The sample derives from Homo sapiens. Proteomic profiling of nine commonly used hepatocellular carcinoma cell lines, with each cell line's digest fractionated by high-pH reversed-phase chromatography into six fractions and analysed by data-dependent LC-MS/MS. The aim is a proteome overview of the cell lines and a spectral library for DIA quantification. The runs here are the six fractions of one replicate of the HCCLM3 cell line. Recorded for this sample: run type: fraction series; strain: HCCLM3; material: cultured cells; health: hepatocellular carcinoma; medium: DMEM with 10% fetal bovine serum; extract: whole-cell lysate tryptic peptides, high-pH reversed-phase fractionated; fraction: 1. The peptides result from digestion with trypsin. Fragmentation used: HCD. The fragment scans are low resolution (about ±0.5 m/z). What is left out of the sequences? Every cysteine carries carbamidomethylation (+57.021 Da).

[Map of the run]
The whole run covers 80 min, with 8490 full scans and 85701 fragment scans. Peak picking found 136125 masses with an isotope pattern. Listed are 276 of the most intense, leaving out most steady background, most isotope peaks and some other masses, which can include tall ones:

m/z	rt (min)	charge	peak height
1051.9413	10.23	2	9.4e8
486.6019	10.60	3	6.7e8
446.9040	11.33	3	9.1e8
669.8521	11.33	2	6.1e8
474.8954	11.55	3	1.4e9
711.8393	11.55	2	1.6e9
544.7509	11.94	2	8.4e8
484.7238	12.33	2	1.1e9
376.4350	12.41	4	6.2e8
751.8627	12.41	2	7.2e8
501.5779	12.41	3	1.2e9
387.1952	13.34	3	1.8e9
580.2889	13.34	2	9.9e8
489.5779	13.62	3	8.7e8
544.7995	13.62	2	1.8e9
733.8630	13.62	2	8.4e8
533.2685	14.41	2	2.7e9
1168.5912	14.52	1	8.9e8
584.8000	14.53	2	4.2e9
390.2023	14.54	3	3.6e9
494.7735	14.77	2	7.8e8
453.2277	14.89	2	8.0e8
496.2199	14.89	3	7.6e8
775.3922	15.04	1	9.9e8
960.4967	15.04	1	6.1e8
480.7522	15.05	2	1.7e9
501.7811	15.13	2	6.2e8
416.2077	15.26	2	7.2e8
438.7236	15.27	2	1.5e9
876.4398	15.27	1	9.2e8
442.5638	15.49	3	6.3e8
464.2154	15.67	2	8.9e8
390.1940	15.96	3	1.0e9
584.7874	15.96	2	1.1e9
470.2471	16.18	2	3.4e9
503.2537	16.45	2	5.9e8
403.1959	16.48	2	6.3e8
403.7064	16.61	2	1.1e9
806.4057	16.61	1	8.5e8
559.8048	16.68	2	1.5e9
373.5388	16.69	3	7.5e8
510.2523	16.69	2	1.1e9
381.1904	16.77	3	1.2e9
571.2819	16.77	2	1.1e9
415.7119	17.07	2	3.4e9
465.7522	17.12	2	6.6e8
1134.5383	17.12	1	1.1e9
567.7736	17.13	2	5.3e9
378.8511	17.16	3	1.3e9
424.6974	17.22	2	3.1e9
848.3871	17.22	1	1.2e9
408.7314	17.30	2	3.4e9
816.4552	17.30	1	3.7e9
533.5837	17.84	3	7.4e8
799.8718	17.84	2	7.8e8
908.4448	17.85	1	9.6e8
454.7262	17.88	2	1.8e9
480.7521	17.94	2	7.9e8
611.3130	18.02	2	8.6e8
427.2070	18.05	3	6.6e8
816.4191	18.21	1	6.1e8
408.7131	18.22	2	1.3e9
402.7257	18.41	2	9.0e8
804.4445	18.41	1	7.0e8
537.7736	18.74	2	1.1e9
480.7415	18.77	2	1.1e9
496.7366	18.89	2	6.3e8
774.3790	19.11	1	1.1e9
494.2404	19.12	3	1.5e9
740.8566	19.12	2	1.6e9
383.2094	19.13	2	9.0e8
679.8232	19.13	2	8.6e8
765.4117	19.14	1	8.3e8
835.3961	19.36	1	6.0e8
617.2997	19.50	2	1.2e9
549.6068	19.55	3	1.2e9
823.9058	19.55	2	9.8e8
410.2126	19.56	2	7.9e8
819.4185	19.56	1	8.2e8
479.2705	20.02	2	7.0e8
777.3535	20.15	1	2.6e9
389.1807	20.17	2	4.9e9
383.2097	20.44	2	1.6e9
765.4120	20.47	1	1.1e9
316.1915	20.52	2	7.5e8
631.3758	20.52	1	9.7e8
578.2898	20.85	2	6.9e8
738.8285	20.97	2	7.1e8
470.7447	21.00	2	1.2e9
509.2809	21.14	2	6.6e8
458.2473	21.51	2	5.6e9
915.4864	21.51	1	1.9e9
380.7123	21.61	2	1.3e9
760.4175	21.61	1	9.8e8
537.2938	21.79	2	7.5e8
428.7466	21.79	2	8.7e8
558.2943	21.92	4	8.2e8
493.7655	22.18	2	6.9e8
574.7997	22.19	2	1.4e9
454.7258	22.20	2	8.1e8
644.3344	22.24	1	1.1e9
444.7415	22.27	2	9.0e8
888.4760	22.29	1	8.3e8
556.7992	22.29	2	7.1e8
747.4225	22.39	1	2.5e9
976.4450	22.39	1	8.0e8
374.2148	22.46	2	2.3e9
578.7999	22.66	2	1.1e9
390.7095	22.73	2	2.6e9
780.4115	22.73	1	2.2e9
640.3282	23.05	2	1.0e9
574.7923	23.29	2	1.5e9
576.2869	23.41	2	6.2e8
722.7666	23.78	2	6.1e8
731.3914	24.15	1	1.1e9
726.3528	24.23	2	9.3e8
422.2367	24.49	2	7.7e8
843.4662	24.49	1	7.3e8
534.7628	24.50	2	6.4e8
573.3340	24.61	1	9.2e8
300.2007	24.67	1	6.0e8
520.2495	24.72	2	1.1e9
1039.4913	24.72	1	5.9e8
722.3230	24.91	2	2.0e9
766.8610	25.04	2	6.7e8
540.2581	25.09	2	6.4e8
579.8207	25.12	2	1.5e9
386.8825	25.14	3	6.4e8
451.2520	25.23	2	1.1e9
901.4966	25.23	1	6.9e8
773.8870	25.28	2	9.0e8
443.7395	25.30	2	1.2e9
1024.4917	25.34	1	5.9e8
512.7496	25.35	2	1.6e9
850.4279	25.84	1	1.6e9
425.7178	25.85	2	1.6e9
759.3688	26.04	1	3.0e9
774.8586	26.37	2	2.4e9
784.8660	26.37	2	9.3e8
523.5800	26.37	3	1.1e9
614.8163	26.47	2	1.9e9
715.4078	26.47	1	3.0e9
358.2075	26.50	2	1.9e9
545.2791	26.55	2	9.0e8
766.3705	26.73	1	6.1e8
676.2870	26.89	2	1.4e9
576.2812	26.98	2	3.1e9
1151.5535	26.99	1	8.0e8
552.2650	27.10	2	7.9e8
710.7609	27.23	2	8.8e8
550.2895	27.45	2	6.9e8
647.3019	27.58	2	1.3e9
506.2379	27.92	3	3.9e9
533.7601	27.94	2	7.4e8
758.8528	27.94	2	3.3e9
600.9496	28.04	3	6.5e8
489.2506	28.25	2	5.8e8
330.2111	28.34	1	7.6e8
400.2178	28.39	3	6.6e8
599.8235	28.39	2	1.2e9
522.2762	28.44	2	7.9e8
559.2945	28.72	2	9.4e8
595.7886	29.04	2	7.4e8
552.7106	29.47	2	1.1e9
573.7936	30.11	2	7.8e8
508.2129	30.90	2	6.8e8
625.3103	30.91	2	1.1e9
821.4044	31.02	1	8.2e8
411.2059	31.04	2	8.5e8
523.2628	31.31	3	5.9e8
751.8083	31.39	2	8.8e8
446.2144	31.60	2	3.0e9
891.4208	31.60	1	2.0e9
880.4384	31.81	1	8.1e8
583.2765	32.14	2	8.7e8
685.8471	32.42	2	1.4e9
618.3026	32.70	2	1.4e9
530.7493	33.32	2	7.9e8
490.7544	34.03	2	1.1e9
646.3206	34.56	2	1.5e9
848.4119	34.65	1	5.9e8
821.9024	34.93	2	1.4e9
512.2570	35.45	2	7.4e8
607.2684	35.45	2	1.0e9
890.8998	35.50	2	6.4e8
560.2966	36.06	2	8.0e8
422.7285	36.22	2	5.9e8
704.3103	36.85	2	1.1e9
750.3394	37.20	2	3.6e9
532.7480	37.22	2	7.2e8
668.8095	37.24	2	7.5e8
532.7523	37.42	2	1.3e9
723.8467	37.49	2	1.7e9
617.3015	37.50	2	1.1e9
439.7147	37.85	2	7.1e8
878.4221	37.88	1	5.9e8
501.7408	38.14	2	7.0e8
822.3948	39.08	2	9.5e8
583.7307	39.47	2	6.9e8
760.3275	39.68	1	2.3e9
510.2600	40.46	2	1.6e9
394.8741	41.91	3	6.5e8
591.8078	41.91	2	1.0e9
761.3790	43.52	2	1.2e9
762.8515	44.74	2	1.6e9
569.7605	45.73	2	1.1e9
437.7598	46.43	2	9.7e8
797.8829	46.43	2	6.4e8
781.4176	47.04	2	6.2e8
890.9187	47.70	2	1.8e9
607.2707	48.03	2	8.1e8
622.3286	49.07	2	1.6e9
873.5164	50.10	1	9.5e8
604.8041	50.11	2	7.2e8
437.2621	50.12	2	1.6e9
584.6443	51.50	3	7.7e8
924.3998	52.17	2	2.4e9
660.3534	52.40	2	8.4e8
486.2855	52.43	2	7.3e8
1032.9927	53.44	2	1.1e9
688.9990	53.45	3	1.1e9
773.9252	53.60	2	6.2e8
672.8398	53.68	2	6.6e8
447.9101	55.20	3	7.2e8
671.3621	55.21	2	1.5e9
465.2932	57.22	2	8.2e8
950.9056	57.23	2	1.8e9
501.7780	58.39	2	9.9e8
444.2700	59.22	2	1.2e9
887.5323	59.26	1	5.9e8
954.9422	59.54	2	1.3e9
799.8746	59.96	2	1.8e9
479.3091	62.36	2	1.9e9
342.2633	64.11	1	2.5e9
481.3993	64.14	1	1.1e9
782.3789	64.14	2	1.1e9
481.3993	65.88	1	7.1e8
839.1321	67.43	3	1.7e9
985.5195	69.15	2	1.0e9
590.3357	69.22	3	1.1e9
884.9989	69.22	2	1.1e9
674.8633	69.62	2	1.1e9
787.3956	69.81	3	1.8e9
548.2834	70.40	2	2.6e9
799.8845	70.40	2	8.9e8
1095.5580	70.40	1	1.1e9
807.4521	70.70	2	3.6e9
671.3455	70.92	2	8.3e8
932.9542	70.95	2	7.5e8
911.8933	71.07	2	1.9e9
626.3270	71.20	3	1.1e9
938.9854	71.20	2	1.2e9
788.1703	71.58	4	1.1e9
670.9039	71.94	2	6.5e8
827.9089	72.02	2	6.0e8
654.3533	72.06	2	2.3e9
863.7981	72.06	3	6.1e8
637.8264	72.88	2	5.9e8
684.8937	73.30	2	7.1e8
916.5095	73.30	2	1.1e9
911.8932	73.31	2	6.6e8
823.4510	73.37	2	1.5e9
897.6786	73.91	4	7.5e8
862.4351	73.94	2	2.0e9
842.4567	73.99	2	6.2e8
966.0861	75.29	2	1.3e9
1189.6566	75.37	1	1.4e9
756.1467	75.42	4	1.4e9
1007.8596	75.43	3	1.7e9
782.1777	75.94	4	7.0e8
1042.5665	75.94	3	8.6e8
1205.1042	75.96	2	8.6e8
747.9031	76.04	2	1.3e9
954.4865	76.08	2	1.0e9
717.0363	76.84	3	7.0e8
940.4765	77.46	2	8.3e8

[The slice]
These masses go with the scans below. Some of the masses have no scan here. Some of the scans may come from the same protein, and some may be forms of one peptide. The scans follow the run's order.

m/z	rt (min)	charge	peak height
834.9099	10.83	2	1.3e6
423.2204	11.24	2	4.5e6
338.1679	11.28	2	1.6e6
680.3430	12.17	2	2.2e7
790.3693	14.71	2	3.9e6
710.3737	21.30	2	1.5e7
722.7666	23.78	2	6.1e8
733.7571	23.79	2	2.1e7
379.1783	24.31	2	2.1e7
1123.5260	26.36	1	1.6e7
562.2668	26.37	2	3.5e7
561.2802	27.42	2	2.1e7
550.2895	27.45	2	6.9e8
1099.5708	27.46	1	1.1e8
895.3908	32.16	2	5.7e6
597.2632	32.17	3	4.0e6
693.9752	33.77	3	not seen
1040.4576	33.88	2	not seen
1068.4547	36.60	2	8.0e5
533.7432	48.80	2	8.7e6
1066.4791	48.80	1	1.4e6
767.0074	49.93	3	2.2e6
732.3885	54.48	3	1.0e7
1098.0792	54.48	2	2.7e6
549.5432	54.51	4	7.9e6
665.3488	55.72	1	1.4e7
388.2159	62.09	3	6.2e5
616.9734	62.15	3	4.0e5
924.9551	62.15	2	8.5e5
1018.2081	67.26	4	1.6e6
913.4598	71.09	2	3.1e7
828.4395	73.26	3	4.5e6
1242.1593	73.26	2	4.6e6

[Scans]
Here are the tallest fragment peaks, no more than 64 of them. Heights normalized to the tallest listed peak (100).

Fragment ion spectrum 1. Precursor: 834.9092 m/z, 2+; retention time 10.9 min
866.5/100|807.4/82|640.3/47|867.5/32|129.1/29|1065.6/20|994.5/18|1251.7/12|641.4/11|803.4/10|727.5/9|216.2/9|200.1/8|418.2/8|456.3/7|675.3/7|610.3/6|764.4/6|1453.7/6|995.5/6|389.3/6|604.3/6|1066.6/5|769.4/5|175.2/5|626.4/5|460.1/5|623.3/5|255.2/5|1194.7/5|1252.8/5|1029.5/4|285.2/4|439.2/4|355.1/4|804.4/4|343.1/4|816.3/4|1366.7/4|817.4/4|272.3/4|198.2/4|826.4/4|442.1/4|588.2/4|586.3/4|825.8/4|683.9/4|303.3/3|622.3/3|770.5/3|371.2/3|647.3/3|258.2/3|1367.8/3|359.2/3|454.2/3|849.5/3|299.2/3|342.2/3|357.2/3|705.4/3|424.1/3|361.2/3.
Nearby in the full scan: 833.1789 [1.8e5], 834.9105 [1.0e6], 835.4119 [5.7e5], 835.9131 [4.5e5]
Matched peaks: y1 +R 175.2, y2 +P 272.3, y3 +S 359.2, y4 +P 456.3, y6 +PS 640.3, y7 +E 769.4, y8 +P 866.5, y9 +K 994.5, y10 +A 1065.6, y11 +E 1194.7, y12 +G 1251.7, y12++ 626.4, y13 +D 1366.7, y13++ 683.9, y14 +S 1453.7, y14++ 727.5, b2 +SK 216.2, b3 +S 303.3, b4 +D 418.2, b6 +GE 604.3, b7 +A 675.3, b8 +K 803.4, b10 +PE 1029.5, y2-NH3 255.2, y3-NH3 342.2, y4-NH3 439.2, y6-H2O 622.3, y6-NH3 623.3, y8-NH3 849.5, b2-H2O 198.2, b3-H2O 285.2, b6-H2O 586.3, a7 647.3, y6 M+1 641.4, y7 M+1 770.5, b8 M+1 804.4, y8 M+1 867.5, y9 M+1 995.5, y10 M+1 1066.6, y12 M+1 1252.8, y13 M+1 1367.8
Leading candidate: SKSDGEAKPEPSPSPR 99%

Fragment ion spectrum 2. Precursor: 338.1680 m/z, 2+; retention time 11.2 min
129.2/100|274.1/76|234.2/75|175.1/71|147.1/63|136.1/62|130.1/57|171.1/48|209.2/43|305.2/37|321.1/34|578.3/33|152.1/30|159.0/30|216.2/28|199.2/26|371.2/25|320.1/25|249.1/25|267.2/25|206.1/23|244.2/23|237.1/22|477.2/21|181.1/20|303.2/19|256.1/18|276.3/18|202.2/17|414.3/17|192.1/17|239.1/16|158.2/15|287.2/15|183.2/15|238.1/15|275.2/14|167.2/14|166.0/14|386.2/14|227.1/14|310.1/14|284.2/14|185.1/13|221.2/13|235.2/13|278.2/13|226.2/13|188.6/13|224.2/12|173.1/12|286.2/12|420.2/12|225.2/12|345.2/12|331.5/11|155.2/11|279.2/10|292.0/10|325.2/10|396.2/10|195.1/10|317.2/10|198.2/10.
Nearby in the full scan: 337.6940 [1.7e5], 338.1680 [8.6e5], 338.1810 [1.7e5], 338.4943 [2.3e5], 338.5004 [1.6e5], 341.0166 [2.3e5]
Matched peaks: y1 +K 147.1, y2 +S 234.2, y3 +A 305.2, y4 +D 420.2, y5 +G 477.2, y6 +T 578.3, b2 +PT 199.2, b3 +G 256.1, b4 +D 371.2, y1-H2O 129.2, y2-H2O 216.2, y3-H2O 287.2, b2-H2O 181.1, a2 171.1
Leading candidate: PTGDASK 99%

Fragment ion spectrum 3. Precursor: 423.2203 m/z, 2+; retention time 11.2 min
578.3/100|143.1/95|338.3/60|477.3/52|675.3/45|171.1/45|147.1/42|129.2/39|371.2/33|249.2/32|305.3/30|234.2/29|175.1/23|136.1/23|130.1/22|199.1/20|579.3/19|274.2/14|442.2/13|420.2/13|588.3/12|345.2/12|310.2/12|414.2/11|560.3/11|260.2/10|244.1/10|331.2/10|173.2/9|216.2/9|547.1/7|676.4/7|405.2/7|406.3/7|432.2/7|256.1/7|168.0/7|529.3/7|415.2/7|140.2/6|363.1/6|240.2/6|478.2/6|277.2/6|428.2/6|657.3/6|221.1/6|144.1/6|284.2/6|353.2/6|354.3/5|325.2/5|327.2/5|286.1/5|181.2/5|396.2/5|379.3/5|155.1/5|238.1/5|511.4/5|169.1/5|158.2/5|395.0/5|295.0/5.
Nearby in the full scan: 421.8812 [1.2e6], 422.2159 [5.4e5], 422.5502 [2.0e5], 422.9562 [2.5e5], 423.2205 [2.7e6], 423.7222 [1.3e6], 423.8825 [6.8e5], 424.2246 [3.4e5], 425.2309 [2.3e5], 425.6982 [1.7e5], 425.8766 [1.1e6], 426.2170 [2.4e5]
Against scan 2, this peptide measures about 170.10 Da heavier. Shared peaks include scan 2's y1, y2, y3, y4, y5 and y6.
Matched peaks: y1 +K 147.1, y2 +S 234.2, y3 +A 305.3, y4 +D 420.2, y5 +G 477.3, y6 +T 578.3, y7 +P 675.3, y7++ 338.3, b2 +AV 171.1, y1-H2O 129.2, y2-H2O 216.2, y6-H2O 560.3, y7-H2O 657.3, a2 143.1, a3 240.2, p-H2O++ 414.2, y5 M+1 478.2, y6 M+1 579.3, y7 M+1 676.4
Leading candidate: AVPTGDASK 99%

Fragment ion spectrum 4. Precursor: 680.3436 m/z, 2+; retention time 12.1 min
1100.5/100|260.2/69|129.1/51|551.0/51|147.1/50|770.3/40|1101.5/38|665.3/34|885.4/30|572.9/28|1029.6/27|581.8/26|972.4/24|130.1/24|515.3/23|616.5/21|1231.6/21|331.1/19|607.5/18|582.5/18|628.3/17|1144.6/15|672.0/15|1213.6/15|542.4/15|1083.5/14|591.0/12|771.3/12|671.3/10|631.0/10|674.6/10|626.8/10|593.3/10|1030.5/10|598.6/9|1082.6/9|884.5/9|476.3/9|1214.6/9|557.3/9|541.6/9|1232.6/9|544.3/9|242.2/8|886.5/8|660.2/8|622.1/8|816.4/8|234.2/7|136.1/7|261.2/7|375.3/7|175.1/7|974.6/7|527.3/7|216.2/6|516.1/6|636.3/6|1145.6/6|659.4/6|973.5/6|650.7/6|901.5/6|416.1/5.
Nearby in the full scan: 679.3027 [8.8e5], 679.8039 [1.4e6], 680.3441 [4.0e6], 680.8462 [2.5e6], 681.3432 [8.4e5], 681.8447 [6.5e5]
Matched peaks: y1 +K 147.1, y2 +I 260.2, y3 +D 375.3, y4 +T 476.3, y7 +PNE 816.4, y8 +R 972.4, y9 +G 1029.6, y9++ 515.3, y10 +N[Deamidated] 1144.6, y10++ 572.9, y11 +S 1231.6, y11++ 616.5, b2 +KS 216.2, b3 +N[Deamidated] 331.1, b5 +GR 544.3, b8 +PNE 884.5, b10 +TD 1100.5, b10++ 551.0, b11 +I 1213.6, y1-H2O 129.1, y2-H2O 242.2, b5-NH3 527.3, b10-H2O 1082.6, b10-NH3 1083.5, b11++ or y11-H2O++ 607.5, p-H2O++ 671.3, y8 M+1 973.5, y9 M+1 1030.5, b10 M+1 1101.5, y10 M+1 1145.6, y11 M+1 1232.6
Leading candidate: KSN[Deamidated]GRPNETDIK 99%

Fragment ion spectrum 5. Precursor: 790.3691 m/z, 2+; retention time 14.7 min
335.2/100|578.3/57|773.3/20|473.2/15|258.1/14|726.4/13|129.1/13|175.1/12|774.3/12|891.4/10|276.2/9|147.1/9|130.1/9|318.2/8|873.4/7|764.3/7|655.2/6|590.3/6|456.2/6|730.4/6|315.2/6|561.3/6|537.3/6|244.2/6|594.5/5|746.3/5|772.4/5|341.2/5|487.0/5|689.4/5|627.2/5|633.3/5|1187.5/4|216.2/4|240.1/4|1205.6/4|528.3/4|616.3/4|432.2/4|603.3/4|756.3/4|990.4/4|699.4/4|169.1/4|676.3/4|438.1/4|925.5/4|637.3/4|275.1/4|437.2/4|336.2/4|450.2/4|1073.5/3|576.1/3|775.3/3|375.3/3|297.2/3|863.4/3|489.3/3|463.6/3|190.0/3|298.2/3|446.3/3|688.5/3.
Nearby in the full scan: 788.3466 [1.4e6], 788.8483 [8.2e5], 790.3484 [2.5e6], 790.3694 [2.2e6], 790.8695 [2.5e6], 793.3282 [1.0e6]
Matched peaks: y1 +K 147.1, y2 +E 276.2, y4 +NV 489.3, y5 +T 590.3, y6 +V 689.4, y8 +HV 925.5, b6 655.2, b8 +HV 891.4, b9 +V 990.4, b11 +TN 1205.6, y1-H2O 129.1, y2-H2O 258.1, b2-H2O 169.1, b6-H2O 637.3, b8-H2O 873.4, b10-H2O 1073.5, b11-H2O 1187.5, a6 627.2, a7 764.3, a8 863.4
Leading candidate: EGESDHHVVTNVEK 99%

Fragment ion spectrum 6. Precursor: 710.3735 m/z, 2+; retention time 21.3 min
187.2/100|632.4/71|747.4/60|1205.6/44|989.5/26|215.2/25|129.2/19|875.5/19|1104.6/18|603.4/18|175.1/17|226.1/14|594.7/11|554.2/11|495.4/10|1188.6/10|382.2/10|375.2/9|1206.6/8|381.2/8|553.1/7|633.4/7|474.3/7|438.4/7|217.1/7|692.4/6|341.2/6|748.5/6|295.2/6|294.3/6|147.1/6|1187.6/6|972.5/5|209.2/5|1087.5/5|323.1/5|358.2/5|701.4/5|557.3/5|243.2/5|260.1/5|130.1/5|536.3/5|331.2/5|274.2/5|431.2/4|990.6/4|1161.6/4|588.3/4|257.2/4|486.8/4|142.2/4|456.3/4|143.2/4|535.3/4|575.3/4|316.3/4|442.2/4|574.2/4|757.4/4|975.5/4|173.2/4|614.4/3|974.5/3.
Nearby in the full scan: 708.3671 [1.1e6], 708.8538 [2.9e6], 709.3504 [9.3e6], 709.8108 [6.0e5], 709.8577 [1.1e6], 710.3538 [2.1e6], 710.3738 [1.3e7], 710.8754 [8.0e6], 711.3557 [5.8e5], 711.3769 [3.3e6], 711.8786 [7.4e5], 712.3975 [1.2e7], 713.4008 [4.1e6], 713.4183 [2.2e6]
Matched peaks: y1 +R 175.1, y2 +V 274.2, y3 +T 375.2, y4 +V 474.3, y5 +T 575.3, y6 +G 632.4, y7 +D 747.4, y8 +K 875.5, y8++ 438.4, y9 +N 989.5, y9++ 495.4, y10 +D 1104.6, y11 +T 1205.6, y11++ 603.4, b2 +TI 215.2, b3 +T 316.3, b4 +D 431.2, y2-NH3 257.2, y3-NH3 358.2, y4-H2O 456.3, y5-H2O 557.3, y6-H2O 614.4, y9-NH3 972.5, y10-NH3 1087.5, y11-H2O 1187.6, y11-NH3 1188.6, a2 187.2, p-H2O++ 701.4, y6 M+1 633.4, y7 M+1 748.5, y9 M+1 990.6, y11 M+1 1206.6
Leading candidate: TITDNKDGTVTVR 99%

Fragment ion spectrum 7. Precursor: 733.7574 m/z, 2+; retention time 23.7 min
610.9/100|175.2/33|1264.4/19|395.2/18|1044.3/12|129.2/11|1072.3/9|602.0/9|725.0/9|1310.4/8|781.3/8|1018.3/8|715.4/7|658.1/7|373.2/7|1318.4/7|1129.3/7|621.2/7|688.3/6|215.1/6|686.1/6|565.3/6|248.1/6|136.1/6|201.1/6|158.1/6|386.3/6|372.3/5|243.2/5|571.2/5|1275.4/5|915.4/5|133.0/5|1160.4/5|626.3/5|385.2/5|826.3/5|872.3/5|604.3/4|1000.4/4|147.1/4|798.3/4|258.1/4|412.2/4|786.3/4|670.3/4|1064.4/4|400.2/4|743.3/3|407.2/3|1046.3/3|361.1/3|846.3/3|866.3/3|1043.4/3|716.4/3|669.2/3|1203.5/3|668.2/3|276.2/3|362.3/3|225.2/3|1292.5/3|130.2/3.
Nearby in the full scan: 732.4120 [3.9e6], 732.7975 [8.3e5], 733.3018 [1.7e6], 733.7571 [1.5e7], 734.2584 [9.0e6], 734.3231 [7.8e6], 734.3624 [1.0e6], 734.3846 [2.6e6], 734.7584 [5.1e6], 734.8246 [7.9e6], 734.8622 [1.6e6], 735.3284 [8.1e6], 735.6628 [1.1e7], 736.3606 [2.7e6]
Matched peaks: none
Leading candidate: no reliable match

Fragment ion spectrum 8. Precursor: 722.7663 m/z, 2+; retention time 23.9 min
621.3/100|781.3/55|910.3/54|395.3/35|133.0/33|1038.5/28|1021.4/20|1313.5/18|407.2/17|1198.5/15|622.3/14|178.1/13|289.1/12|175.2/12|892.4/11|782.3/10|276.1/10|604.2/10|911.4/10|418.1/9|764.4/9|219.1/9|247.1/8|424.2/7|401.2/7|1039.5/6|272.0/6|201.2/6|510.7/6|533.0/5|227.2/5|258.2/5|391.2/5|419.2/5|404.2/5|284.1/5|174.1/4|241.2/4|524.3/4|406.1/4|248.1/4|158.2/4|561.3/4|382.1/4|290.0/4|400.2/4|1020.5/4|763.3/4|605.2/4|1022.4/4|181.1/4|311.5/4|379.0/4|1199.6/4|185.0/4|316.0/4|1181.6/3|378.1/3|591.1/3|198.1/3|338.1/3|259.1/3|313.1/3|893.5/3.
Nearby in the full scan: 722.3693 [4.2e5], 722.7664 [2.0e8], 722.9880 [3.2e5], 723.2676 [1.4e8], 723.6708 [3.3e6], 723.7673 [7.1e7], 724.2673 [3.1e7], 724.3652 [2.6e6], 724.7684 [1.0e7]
Matched peaks: y1 +R 175.2, y2 +Y 338.1, y3 +G 395.3, y4 +E 524.3, y5 +P 621.3, y6 +C 781.3, y6++ 391.2, y7 +E 910.3, y8 +Q 1038.5, y9 +C 1198.5, y10 +D 1313.5, b2 +MD 247.1, b3 +C 407.2, y1-NH3 158.2, y3-NH3 378.1, y5-NH3 604.2, y6-H2O 763.3, y6-NH3 764.4, y7-H2O 892.4, y8-H2O 1020.5, y8-NH3 1021.4, a2 219.1, y5-NH3 M+1 605.2, y5 M+1 622.3, y6 M+1 782.3, y7-H2O M+1 893.5, y7 M+1 911.4, y8 M+1 1039.5, y9 M+1 1199.6
Leading candidate: MDCQECPEGYR 99%

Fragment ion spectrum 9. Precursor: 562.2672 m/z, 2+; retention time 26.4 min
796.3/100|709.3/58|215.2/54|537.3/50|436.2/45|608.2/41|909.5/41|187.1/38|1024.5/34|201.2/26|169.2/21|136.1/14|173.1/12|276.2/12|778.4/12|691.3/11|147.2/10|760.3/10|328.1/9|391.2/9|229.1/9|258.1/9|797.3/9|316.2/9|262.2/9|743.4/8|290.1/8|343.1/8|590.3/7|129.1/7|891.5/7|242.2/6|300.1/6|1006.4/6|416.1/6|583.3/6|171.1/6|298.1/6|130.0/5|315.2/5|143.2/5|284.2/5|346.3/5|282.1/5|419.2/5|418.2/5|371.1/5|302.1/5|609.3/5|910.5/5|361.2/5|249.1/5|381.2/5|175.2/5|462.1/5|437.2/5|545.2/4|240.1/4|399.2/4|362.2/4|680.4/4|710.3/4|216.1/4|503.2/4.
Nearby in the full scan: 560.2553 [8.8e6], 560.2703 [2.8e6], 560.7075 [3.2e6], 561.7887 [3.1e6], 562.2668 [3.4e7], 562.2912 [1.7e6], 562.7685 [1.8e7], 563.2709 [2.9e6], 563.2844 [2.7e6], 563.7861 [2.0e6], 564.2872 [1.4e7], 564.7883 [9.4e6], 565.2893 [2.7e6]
Matched peaks: y1 +K 147.2, y2 +E 276.2, y3 +C 436.2, y4 +T 537.3, y5 +A 608.2, y6 +T 709.3, y7 +S 796.3, y8 +L 909.5, y9 +D 1024.5, b2 +VD 215.2, b3 +L 328.1, y1-H2O 129.1, y2-H2O 258.1, y3-H2O 418.2, y3-NH3 419.2, y5-H2O 590.3, y6-H2O 691.3, y7-H2O 778.4, y8-H2O 891.5, y9-H2O 1006.4, a2 187.1, a3 300.1, y3 M+1 437.2, y5 M+1 609.3, y6 M+1 710.3, y7 M+1 797.3, y8 M+1 910.5
Leading candidate: VDLSTATCEK 99%

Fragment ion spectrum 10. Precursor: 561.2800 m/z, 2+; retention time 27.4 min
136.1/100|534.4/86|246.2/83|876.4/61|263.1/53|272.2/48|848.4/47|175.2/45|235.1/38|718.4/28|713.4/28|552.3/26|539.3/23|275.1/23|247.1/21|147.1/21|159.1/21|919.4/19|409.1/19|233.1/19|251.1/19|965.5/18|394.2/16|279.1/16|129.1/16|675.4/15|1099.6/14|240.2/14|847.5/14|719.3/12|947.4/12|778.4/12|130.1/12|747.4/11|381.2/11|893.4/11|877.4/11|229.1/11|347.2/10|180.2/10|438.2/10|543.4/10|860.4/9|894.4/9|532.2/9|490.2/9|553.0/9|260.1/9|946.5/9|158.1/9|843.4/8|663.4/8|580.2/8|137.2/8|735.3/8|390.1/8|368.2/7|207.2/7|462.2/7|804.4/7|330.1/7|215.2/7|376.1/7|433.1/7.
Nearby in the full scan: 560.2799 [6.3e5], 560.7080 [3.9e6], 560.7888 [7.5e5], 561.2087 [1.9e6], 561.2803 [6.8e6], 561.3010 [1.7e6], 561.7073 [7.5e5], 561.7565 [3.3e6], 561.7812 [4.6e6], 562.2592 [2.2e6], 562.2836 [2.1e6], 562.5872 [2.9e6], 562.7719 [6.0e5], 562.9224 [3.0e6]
Matched peaks: y1 +R 175.2, y2 +A 246.2, y6 713.4, y7++ +E[Cation:Na] 433.1, b2 +GT 159.1, b4 +VE[Cation:Na] 409.1, b7 +PQL 747.4, b8 +E 876.4, b9 +A 947.4, y1-NH3 158.1, y2-NH3 229.1, y8-NH3 946.5, b3-H2O 240.2, a4 381.2, a8 848.4, a9 919.4, p-H2O++ 552.3, b8 M+1 877.4
Leading candidate: GTVEPQLEAR, carrying a sodium ion in place of a proton (+21.982 Da) at an undetermined site 90%

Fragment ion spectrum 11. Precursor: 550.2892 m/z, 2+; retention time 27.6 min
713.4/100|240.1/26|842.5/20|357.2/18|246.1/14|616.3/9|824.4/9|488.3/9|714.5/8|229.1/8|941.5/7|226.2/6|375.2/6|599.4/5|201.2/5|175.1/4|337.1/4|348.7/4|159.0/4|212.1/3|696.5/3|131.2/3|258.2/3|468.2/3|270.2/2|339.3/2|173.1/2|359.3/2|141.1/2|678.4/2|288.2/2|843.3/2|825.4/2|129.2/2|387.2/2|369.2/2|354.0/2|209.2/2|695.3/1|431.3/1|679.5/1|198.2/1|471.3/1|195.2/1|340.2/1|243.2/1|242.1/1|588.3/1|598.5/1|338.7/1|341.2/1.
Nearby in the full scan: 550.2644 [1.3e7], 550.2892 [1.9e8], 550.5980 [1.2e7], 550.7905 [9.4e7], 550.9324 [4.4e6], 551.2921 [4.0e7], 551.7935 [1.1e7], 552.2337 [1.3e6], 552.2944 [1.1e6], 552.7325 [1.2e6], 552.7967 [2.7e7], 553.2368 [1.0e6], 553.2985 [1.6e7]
Against scan 10, this peptide measures about 21.98 Da lighter. The peaks in common include scan 10's b2, y1, y2 and y6.
Matched peaks: y1 +R 175.1, y2 +A 246.1, y3 +E 375.2, y4 +L 488.3, y5 +Q 616.3, y6 +P 713.4, y7 +E 842.5, y8 +V 941.5, b2 +GT 159.0, b3 +V 258.2, y2-NH3 229.1, y5-NH3 599.4, y7-H2O 824.4, b2-H2O 141.1, b3-H2O 240.1, a2 131.2, a4 359.3, y3-H2O or y6++ 357.2, y6 M+1 714.5, y7 M+1 843.3
Leading candidate: GTVEPQLEAR 99%

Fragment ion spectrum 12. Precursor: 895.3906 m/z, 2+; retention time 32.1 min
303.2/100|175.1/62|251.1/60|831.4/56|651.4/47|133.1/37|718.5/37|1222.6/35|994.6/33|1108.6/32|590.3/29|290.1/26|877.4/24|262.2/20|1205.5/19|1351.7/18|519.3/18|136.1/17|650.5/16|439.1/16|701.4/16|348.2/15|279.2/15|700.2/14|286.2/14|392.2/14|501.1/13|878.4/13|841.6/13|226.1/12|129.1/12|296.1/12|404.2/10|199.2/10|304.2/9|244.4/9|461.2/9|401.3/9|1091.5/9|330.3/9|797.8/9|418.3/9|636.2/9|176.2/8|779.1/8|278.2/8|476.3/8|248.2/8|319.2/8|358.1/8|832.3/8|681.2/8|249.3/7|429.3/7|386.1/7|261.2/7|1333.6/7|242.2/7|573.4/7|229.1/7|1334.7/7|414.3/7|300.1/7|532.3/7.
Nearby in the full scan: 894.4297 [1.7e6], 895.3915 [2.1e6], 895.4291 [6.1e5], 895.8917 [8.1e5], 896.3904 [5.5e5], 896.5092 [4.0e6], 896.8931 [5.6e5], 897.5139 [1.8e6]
Matched peaks: y1 +R 175.1, y2 +K 303.2, y3 +D 418.3, y4 +T 519.3, y5 +A 590.3, y6 +Q 718.5, y7 +I 831.4, y8 +Y 994.6, y9 +N 1108.6, y10 +N 1222.6, y11 +E 1351.7, b2 +DY 279.2, b3 +C 439.1, y2-NH3 286.2, y3-NH3 401.3, y5-NH3 573.4, y6-NH3 701.4, y9-NH3 1091.5, y10-NH3 1205.5, y11-H2O 1333.6, b2-H2O 261.2, a2 251.1, imm(Y) 136.1, y7 M+1 832.3
Leading candidate: DYCENNYIQATDKR 99%

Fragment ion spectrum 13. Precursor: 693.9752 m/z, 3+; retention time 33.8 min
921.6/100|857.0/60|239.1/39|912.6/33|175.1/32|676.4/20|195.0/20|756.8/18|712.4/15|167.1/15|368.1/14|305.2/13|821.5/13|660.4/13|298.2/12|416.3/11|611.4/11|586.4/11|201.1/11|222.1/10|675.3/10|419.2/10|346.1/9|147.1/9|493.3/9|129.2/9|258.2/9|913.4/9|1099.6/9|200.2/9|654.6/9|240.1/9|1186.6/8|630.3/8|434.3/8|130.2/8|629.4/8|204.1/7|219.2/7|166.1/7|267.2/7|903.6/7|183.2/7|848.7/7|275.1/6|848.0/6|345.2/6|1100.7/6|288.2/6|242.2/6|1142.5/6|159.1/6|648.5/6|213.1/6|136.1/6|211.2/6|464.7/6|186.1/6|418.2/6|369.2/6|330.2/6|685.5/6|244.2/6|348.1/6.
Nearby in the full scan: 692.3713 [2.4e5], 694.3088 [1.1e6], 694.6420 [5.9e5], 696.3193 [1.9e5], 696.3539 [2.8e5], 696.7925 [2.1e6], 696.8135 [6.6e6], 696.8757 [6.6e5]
Matched peaks: y1 +R 175.1, y2 +I 288.2, y4 +YC 611.4, y5 +T 712.4, y9++ 586.4, y10+++ +E 434.3, y12++ +IV 756.8, y13++ +E 821.5, y14++ +A 857.0, y15++ +E 921.6, y16+++ +H 660.4, b2 +TH 239.1, b3 +E 368.1, y14-H2O++ 848.0, y15-H2O++ 912.6, imm(Y) 136.1
Leading candidate: THEAEIVEGENHTYCIR + a sodium ion in place of a proton (+21.982 Da) (site open) 90%

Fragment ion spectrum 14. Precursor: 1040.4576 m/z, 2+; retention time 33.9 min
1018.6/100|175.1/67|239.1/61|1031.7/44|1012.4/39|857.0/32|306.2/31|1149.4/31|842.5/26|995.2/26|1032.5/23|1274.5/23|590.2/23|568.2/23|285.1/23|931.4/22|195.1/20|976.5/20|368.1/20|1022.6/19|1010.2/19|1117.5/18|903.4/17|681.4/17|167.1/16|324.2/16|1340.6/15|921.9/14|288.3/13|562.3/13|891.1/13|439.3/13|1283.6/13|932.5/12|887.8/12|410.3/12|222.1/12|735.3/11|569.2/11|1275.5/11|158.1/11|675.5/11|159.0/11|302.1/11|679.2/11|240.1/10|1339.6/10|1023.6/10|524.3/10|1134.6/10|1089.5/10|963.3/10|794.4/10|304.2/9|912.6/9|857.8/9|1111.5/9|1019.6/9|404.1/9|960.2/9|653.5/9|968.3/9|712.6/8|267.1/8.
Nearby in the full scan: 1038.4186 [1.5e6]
The same neutral mass as scan 13, in a different charge state and at about the same time. A modification may sit on another residue here, which would move the fragments between the two sites. Recurring here: scan 13's b2, b3, y1, y2 and y14++.
Matched peaks: y1 +R 175.1, y2 +I 288.3, y7 963.3, y9 +GE 1149.4, y14++ 857.0, b2 +TH 239.1, b3 +E 368.1, b4 +A 439.3, b5 +E 568.2, b6 +I 681.4, b8 +VE[Cation:Na] 931.4, b10 +GE 1117.5, b13++ +NHT 735.3, y1-NH3 158.1, a8 903.4, a10 1089.5, a12 1340.6, p-H2O++ 1031.7, b5 M+1 569.2, b8 M+1 932.5
Leading candidate: THEAEIVEGENHTYCIR and a sodium ion in place of a proton (+21.982 Da), position not fixed by the fragments 90%

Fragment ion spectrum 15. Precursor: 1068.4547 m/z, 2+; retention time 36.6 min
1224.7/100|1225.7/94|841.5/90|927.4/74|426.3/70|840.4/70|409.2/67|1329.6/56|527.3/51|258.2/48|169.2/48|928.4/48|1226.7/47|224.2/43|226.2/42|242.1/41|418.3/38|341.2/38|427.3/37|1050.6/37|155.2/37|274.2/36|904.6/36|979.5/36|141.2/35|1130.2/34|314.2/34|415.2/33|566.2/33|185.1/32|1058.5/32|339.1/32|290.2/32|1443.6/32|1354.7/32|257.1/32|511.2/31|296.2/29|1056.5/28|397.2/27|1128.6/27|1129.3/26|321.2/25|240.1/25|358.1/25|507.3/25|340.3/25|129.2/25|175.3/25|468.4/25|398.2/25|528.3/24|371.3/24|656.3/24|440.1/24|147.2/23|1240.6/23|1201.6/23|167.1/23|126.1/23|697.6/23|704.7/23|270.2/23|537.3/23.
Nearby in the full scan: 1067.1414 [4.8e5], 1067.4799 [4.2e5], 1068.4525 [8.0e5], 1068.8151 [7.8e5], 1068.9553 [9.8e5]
Matched peaks: y1 +K 147.2, y12 1329.6, b2 +IC 274.2, b12 1443.6, y2-H2O 257.1, y11-H2O 1240.6, y12-H2O++ 656.3
Leading candidate: ICEQFEAETPTDSETTQK plus a sodium ion in place of a proton (+21.982 Da), site not determined 40%

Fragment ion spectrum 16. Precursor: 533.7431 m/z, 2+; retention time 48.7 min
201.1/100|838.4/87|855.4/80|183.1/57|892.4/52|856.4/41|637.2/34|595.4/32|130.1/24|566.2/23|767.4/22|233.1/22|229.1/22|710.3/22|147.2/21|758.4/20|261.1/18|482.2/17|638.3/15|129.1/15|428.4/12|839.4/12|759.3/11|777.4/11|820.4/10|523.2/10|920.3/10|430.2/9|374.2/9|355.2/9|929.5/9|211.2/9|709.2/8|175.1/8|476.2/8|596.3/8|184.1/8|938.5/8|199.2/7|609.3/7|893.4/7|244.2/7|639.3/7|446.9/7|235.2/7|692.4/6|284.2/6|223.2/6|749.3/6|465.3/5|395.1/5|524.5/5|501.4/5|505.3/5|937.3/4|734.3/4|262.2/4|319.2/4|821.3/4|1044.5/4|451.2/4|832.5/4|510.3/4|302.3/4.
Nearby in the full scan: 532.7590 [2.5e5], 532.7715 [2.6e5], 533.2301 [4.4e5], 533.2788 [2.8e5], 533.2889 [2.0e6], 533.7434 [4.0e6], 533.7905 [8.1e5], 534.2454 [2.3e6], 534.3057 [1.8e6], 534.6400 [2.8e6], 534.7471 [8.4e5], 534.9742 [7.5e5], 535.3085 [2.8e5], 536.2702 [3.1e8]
Matched peaks: y1 +K 147.2, y3 +PW 430.2, y4 +A 501.4, y5 +D[Cation:Na] 638.3, y6 +E 767.4, y7 +A 838.4, y8++ +L 476.2, b2 +DL 229.1, b5 +AED[Cation:Na] 566.2, b6 +A 637.2, b7 +P 734.3, b8 +W 920.3, y1-H2O 129.1, y1-NH3 130.1, y6-H2O 749.3, y7-H2O 820.4, b2-H2O 211.2, a2 201.1, a6 609.3, y5 M+1 639.3, y7 M+1 839.4
Leading candidate: DLAEDAPWK and a sodium ion in place of a proton (+21.982 Da), position not fixed by the fragments 90%

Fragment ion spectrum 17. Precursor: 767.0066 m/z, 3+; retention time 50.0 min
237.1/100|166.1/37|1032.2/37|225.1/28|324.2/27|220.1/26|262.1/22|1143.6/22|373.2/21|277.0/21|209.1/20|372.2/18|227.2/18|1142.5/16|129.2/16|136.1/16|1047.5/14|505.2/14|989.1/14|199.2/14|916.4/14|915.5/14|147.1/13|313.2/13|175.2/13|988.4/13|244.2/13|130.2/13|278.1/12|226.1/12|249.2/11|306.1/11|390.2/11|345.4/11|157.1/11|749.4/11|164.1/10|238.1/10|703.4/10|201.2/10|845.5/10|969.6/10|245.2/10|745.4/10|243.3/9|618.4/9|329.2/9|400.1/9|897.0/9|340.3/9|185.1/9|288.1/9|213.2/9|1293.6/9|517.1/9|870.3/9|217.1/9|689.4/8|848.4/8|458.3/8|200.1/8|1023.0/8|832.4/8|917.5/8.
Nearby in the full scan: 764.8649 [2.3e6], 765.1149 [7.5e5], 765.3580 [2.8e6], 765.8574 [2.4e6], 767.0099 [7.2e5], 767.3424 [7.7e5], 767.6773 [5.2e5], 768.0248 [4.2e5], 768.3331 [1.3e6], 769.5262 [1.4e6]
Matched peaks: y1 +K 147.1, y2 +D 262.1, y3 +Q 390.2, y4 +D 505.2, y5 +I 618.4, y7 +TE[Cation:Na] 870.3, y17++ 988.4, y18++ +S 1032.2, b2 +VH 237.1, b3 +S 324.2, b8 749.4, y3-H2O 372.2, y18-H2O++ 1023.0, b3-H2O 306.1, a2 209.1, imm(Y) 136.1
Leading candidate: VHSPSGALEECYVTEIDQDK, carrying a sodium ion in place of a proton (+21.982 Da) at an undetermined site 90%

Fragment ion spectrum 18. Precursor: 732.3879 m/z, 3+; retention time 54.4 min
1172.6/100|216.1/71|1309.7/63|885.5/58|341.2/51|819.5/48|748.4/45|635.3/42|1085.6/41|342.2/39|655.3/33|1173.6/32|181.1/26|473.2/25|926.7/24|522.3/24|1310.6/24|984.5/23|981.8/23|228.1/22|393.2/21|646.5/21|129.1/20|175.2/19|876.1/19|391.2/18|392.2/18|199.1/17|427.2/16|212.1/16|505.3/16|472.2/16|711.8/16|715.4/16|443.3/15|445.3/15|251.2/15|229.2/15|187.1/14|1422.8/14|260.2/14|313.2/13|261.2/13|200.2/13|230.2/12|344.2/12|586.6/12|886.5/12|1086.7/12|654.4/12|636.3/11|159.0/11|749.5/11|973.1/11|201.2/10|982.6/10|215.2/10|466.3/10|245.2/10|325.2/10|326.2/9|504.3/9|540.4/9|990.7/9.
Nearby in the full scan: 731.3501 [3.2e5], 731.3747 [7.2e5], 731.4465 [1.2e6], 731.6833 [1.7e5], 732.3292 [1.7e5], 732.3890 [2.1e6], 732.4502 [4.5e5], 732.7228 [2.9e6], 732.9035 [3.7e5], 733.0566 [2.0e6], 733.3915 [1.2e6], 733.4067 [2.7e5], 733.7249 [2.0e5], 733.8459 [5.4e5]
Matched peaks: y1 +R 175.2, y3 +FA 393.2, y4 +E 522.3, y5 +I 635.3, y6 +L 748.4, y7 +H 885.5, y7++ 443.3, y8 +V 984.5, y9 +T 1085.6, y10 +S 1172.6, y11 +H 1309.7, y11++ 655.3, y12 +L 1422.8, y12++ 711.8, y14++ +SQ 819.5, y15++ +I 876.1, y16++ +T 926.7, y17++ +Q 990.7, b2 +SQ 216.1, b3 +Q 344.2, b4 +T 445.3, y2-H2O 228.1, y4-NH3 505.3, y11-H2O++ 646.5, b2-NH3 199.1, b4-H2O 427.2, b13-H2O++ 715.4, y5 M+1 636.3, y6 M+1 749.5, y9 M+1 1086.7, y10 M+1 1173.6
Leading candidate: SQQTISQLHSTVHLIEFAR 99%

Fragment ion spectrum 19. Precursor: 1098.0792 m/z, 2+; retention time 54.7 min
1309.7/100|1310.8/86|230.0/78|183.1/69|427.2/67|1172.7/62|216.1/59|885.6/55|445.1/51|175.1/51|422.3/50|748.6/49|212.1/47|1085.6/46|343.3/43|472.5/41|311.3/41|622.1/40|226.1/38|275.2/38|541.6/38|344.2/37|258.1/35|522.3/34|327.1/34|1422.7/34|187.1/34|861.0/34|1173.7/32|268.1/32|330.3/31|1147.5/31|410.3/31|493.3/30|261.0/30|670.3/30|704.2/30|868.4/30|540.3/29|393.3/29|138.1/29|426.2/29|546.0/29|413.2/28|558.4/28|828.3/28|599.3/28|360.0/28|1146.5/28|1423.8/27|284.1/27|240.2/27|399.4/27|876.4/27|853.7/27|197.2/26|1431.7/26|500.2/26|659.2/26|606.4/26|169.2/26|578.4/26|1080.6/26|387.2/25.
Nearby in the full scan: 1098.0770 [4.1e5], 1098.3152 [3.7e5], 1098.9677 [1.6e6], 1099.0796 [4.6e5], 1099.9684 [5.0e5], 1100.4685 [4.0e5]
Same neutral mass as scan 18, at another charge and at about the same time. Shared peaks include scan 18's y3, y4, y6, y7, y9, y10, y11 and y12.
Matched peaks: y1 +R 175.1, y3 +FA 393.3, y4 +E 522.3, y6 +LI 748.6, y7 +H 885.6, y9 +TV 1085.6, y10 +S 1172.7, y11 +H 1309.7, y12 +L 1422.7, b2 +SQ 216.1, b5 +QTI 558.4, b11++ 606.4, b3-NH3 327.1, b4-H2O 427.2, b5-H2O 540.3, b8-H2O 868.4, y10 M+1 1173.7, y12 M+1 1423.8
Leading candidate: SQQTISQLHSTVHLIEFAR 99%

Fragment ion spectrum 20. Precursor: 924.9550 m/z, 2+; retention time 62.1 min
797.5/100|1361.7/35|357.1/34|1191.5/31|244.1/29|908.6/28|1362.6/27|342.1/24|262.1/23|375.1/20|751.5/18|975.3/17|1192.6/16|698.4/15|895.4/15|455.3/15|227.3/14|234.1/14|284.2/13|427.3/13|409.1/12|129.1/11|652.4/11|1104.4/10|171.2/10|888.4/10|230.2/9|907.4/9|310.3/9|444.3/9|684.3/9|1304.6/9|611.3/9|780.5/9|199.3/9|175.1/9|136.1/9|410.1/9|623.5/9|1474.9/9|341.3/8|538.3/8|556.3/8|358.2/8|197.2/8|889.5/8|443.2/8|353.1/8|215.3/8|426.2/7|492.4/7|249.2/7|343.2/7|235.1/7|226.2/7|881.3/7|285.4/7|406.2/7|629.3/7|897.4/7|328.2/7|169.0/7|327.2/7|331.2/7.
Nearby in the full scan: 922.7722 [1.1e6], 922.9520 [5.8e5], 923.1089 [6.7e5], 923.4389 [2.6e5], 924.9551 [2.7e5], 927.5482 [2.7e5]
Matched peaks: y1 +R 175.1, y4 +GIF 492.4, y5 +M 623.5, y6 +Q 751.5, y7 +H 888.4, y8 +S 975.3, y9 +E 1104.4, y10 +S 1191.5, y11 +I 1304.6, y12 +G 1361.7, y13 +L 1474.9, b2 +CT 262.1, b3 +L 375.1, b2-H2O 244.1, b3-H2O 357.1, a2 234.1, b3-H2O M+1 358.2, y10 M+1 1192.6, y12 M+1 1362.6
Leading candidate: CTLLGISESHQMGIFR 99%

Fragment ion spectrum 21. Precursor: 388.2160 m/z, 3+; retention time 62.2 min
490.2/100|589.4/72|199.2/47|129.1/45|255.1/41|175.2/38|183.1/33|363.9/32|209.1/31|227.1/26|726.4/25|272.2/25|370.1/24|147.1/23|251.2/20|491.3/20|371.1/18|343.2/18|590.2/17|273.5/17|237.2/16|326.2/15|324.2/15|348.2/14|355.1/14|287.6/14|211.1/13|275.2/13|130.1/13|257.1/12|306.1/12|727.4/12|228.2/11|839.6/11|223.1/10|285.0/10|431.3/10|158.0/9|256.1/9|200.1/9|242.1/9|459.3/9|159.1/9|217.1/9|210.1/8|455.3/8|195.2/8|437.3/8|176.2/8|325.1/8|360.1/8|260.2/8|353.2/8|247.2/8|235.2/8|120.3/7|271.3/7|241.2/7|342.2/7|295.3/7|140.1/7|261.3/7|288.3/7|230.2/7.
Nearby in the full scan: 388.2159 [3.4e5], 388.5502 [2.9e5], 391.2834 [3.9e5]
Matched peaks: y1 +R 175.2, y2 +P 272.2, y3 +A 343.2, y4 +F 490.2, y5 +V 589.4, y5++ 295.3, y6 +H 726.4, y6++ 363.9, y7 +L 839.6, b2 +PE 227.1, b3 +P 324.2, b4 +L 437.3, b5++ +H 287.6, y2-NH3 255.1, y3-NH3 326.2, b2-H2O 209.1, b3-H2O 306.1, a2 199.2, y4 M+1 491.3, y5 M+1 590.2, y6 M+1 727.4
Leading candidate: PEPLHVFAPR 99%

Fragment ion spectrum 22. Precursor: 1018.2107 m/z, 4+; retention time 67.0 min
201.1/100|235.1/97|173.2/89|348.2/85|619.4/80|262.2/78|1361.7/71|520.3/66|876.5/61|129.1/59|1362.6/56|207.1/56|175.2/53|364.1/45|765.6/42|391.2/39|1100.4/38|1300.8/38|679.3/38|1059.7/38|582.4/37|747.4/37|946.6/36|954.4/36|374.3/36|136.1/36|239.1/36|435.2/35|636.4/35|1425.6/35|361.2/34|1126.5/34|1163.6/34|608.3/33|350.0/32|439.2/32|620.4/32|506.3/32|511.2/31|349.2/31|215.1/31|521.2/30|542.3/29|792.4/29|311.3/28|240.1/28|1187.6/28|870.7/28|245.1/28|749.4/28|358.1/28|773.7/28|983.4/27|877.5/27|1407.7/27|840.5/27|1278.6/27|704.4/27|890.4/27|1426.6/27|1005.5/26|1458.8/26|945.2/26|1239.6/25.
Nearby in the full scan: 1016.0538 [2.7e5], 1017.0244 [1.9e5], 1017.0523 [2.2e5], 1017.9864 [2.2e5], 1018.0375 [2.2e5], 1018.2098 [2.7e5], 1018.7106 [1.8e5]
Matched peaks: y1 +R 175.2, y2 +S 262.2, y3 +E 391.2, y4 +E 520.3, y5 +V 619.4, y6 +K 747.4, y7 +E 876.5, y8 +E 1005.5, y10 +SA 1163.6, y10++ 582.4, y11 +D 1278.6, y12 +E 1407.7, y12++ 704.4, y19++ 1100.4, b2 +SL 201.1, b22++ 1239.6, y2-NH3 245.1, b5-H2O 542.3, b7-H2O 792.4, a2 173.2, y4 M+1 521.2, y5 M+1 620.4, y7 M+1 877.5
Leading candidate: SLEETLHTVDLSSDDDLPHDEEALEDSAEEKVEESR as its M+1 isotope 90%

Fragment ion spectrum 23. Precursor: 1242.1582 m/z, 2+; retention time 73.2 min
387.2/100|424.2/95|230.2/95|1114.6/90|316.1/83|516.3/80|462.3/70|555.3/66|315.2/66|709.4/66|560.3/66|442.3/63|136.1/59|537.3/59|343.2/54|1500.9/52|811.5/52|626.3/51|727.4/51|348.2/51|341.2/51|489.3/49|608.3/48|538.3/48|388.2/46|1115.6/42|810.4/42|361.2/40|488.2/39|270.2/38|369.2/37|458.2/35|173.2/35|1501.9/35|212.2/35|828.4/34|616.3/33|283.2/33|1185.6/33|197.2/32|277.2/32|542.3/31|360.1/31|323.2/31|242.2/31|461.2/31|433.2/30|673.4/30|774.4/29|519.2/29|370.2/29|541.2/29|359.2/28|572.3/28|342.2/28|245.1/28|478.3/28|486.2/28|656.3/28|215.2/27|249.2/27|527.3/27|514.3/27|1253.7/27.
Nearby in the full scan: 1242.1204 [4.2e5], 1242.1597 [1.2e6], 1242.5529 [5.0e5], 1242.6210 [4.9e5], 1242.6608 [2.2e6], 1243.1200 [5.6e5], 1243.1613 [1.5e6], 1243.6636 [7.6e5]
Matched peaks: y4 489.3, y5 +A 560.3, y6 +I 673.4, y7 +T 774.4, y11 1114.6, y12 +A 1185.6, y15 +PFA 1500.9, b2 +TA 173.2, b3 +G 230.2, b4 +I 343.2, y6-NH3 656.3, b5-H2O 488.2, b7-H2O 616.3, a4 315.2, a5 478.3, imm(Y) 136.1, y11 M+1 1115.6, y15 M+1 1501.9
Leading candidate: TAGIYGASYVPFAAPATATIATLQK 90%

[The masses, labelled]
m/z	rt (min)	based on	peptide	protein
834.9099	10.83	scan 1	SKSDGEAKPEPSPSPR	DNMT1
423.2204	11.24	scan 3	AVPTGDASK	FLNA
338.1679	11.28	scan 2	PTGDASK	FLNA (or a close relative)
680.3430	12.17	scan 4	KSN[Deamidated]GRPNETDIK	DNMT1
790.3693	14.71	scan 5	EGESDHHVVTNVEK	PDZD8
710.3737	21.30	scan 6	TITDNKDGTVTVR	FLNA
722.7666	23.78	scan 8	MDCQECPEGYR	FLNA
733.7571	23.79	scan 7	unlabelled	-
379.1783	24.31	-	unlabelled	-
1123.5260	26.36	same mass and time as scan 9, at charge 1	VDLSTATCEK	ITGA2
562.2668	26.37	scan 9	VDLSTATCEK	ITGA2
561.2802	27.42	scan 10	GTVEPQLEAR with a sodium ion in place of a proton (+21.982 Da); the site is not settled	FLNA
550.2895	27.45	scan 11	GTVEPQLEAR	FLNA
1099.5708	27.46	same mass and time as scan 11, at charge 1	GTVEPQLEAR	FLNA
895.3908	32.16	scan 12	DYCENNYIQATDKR	ABI1
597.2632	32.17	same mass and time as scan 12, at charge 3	DYCENNYIQATDKR	ABI1
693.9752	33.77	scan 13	THEAEIVEGENHTYCIR with a sodium ion in place of a proton (+21.982 Da) (unlocalised)	FLNA
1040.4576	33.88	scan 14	THEAEIVEGENHTYCIR and a sodium ion in place of a proton (+21.982 Da), position not fixed by the fragments	FLNA
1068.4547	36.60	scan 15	ICEQFEAETPTDSETTQK plus a sodium ion in place of a proton (+21.982 Da), site not determined (only a guess)	PEX19, if the peptide is right
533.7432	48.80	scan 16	DLAEDAPWK and a sodium ion in place of a proton (+21.982 Da), position not fixed by the fragments	FLNA (or a close relative)
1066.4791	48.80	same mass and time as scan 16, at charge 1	DLAEDAPWK plus a sodium ion in place of a proton (+21.982 Da), site not determined	FLNA (or a close relative)
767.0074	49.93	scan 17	VHSPSGALEECYVTEIDQDK with a sodium ion in place of a proton (+21.982 Da); the site is not settled	FLNA
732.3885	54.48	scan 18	SQQTISQLHSTVHLIEFAR	PLIN2
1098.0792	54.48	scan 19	SQQTISQLHSTVHLIEFAR	PLIN2
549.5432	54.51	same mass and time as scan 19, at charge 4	SQQTISQLHSTVHLIEFAR	PLIN2
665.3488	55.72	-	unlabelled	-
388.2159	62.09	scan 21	PEPLHVFAPR	DNMT1
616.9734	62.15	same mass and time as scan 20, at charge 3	CTLLGISESHQMGIFR	MYO5A
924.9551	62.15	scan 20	CTLLGISESHQMGIFR	MYO5A
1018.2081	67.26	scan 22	SLEETLHTVDLSSDDDLPHDEEALEDSAEEKVEESR as its M+1 isotope	CAVIN2
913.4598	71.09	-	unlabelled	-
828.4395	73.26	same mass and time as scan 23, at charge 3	TAGIYGASYVPFAAPATATIATLQK	RBM47
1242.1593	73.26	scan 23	TAGIYGASYVPFAAPATATIATLQK	RBM47

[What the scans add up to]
- Scans 1, 4 and 21: 3 peptides of DNA (cytosine-5)-methyltransferase 1 (DNMT1, P26358). These scans cover residues 141-156, 1004-1015 and 1328-1337 of its 1616 residues.
- Scans 2, 3, 6, 8, 10, 11, 13, 14, 16 and 17: 8 peptides of Filamin-A (FLNA, P21333). These scans cover residues 34-42, 428-437, 1636-1644, 1819-1831, 2185-2201, 2368-2387 and 2474-2484 of its 2647 residues. 2 of the peptides could also come from a close relative.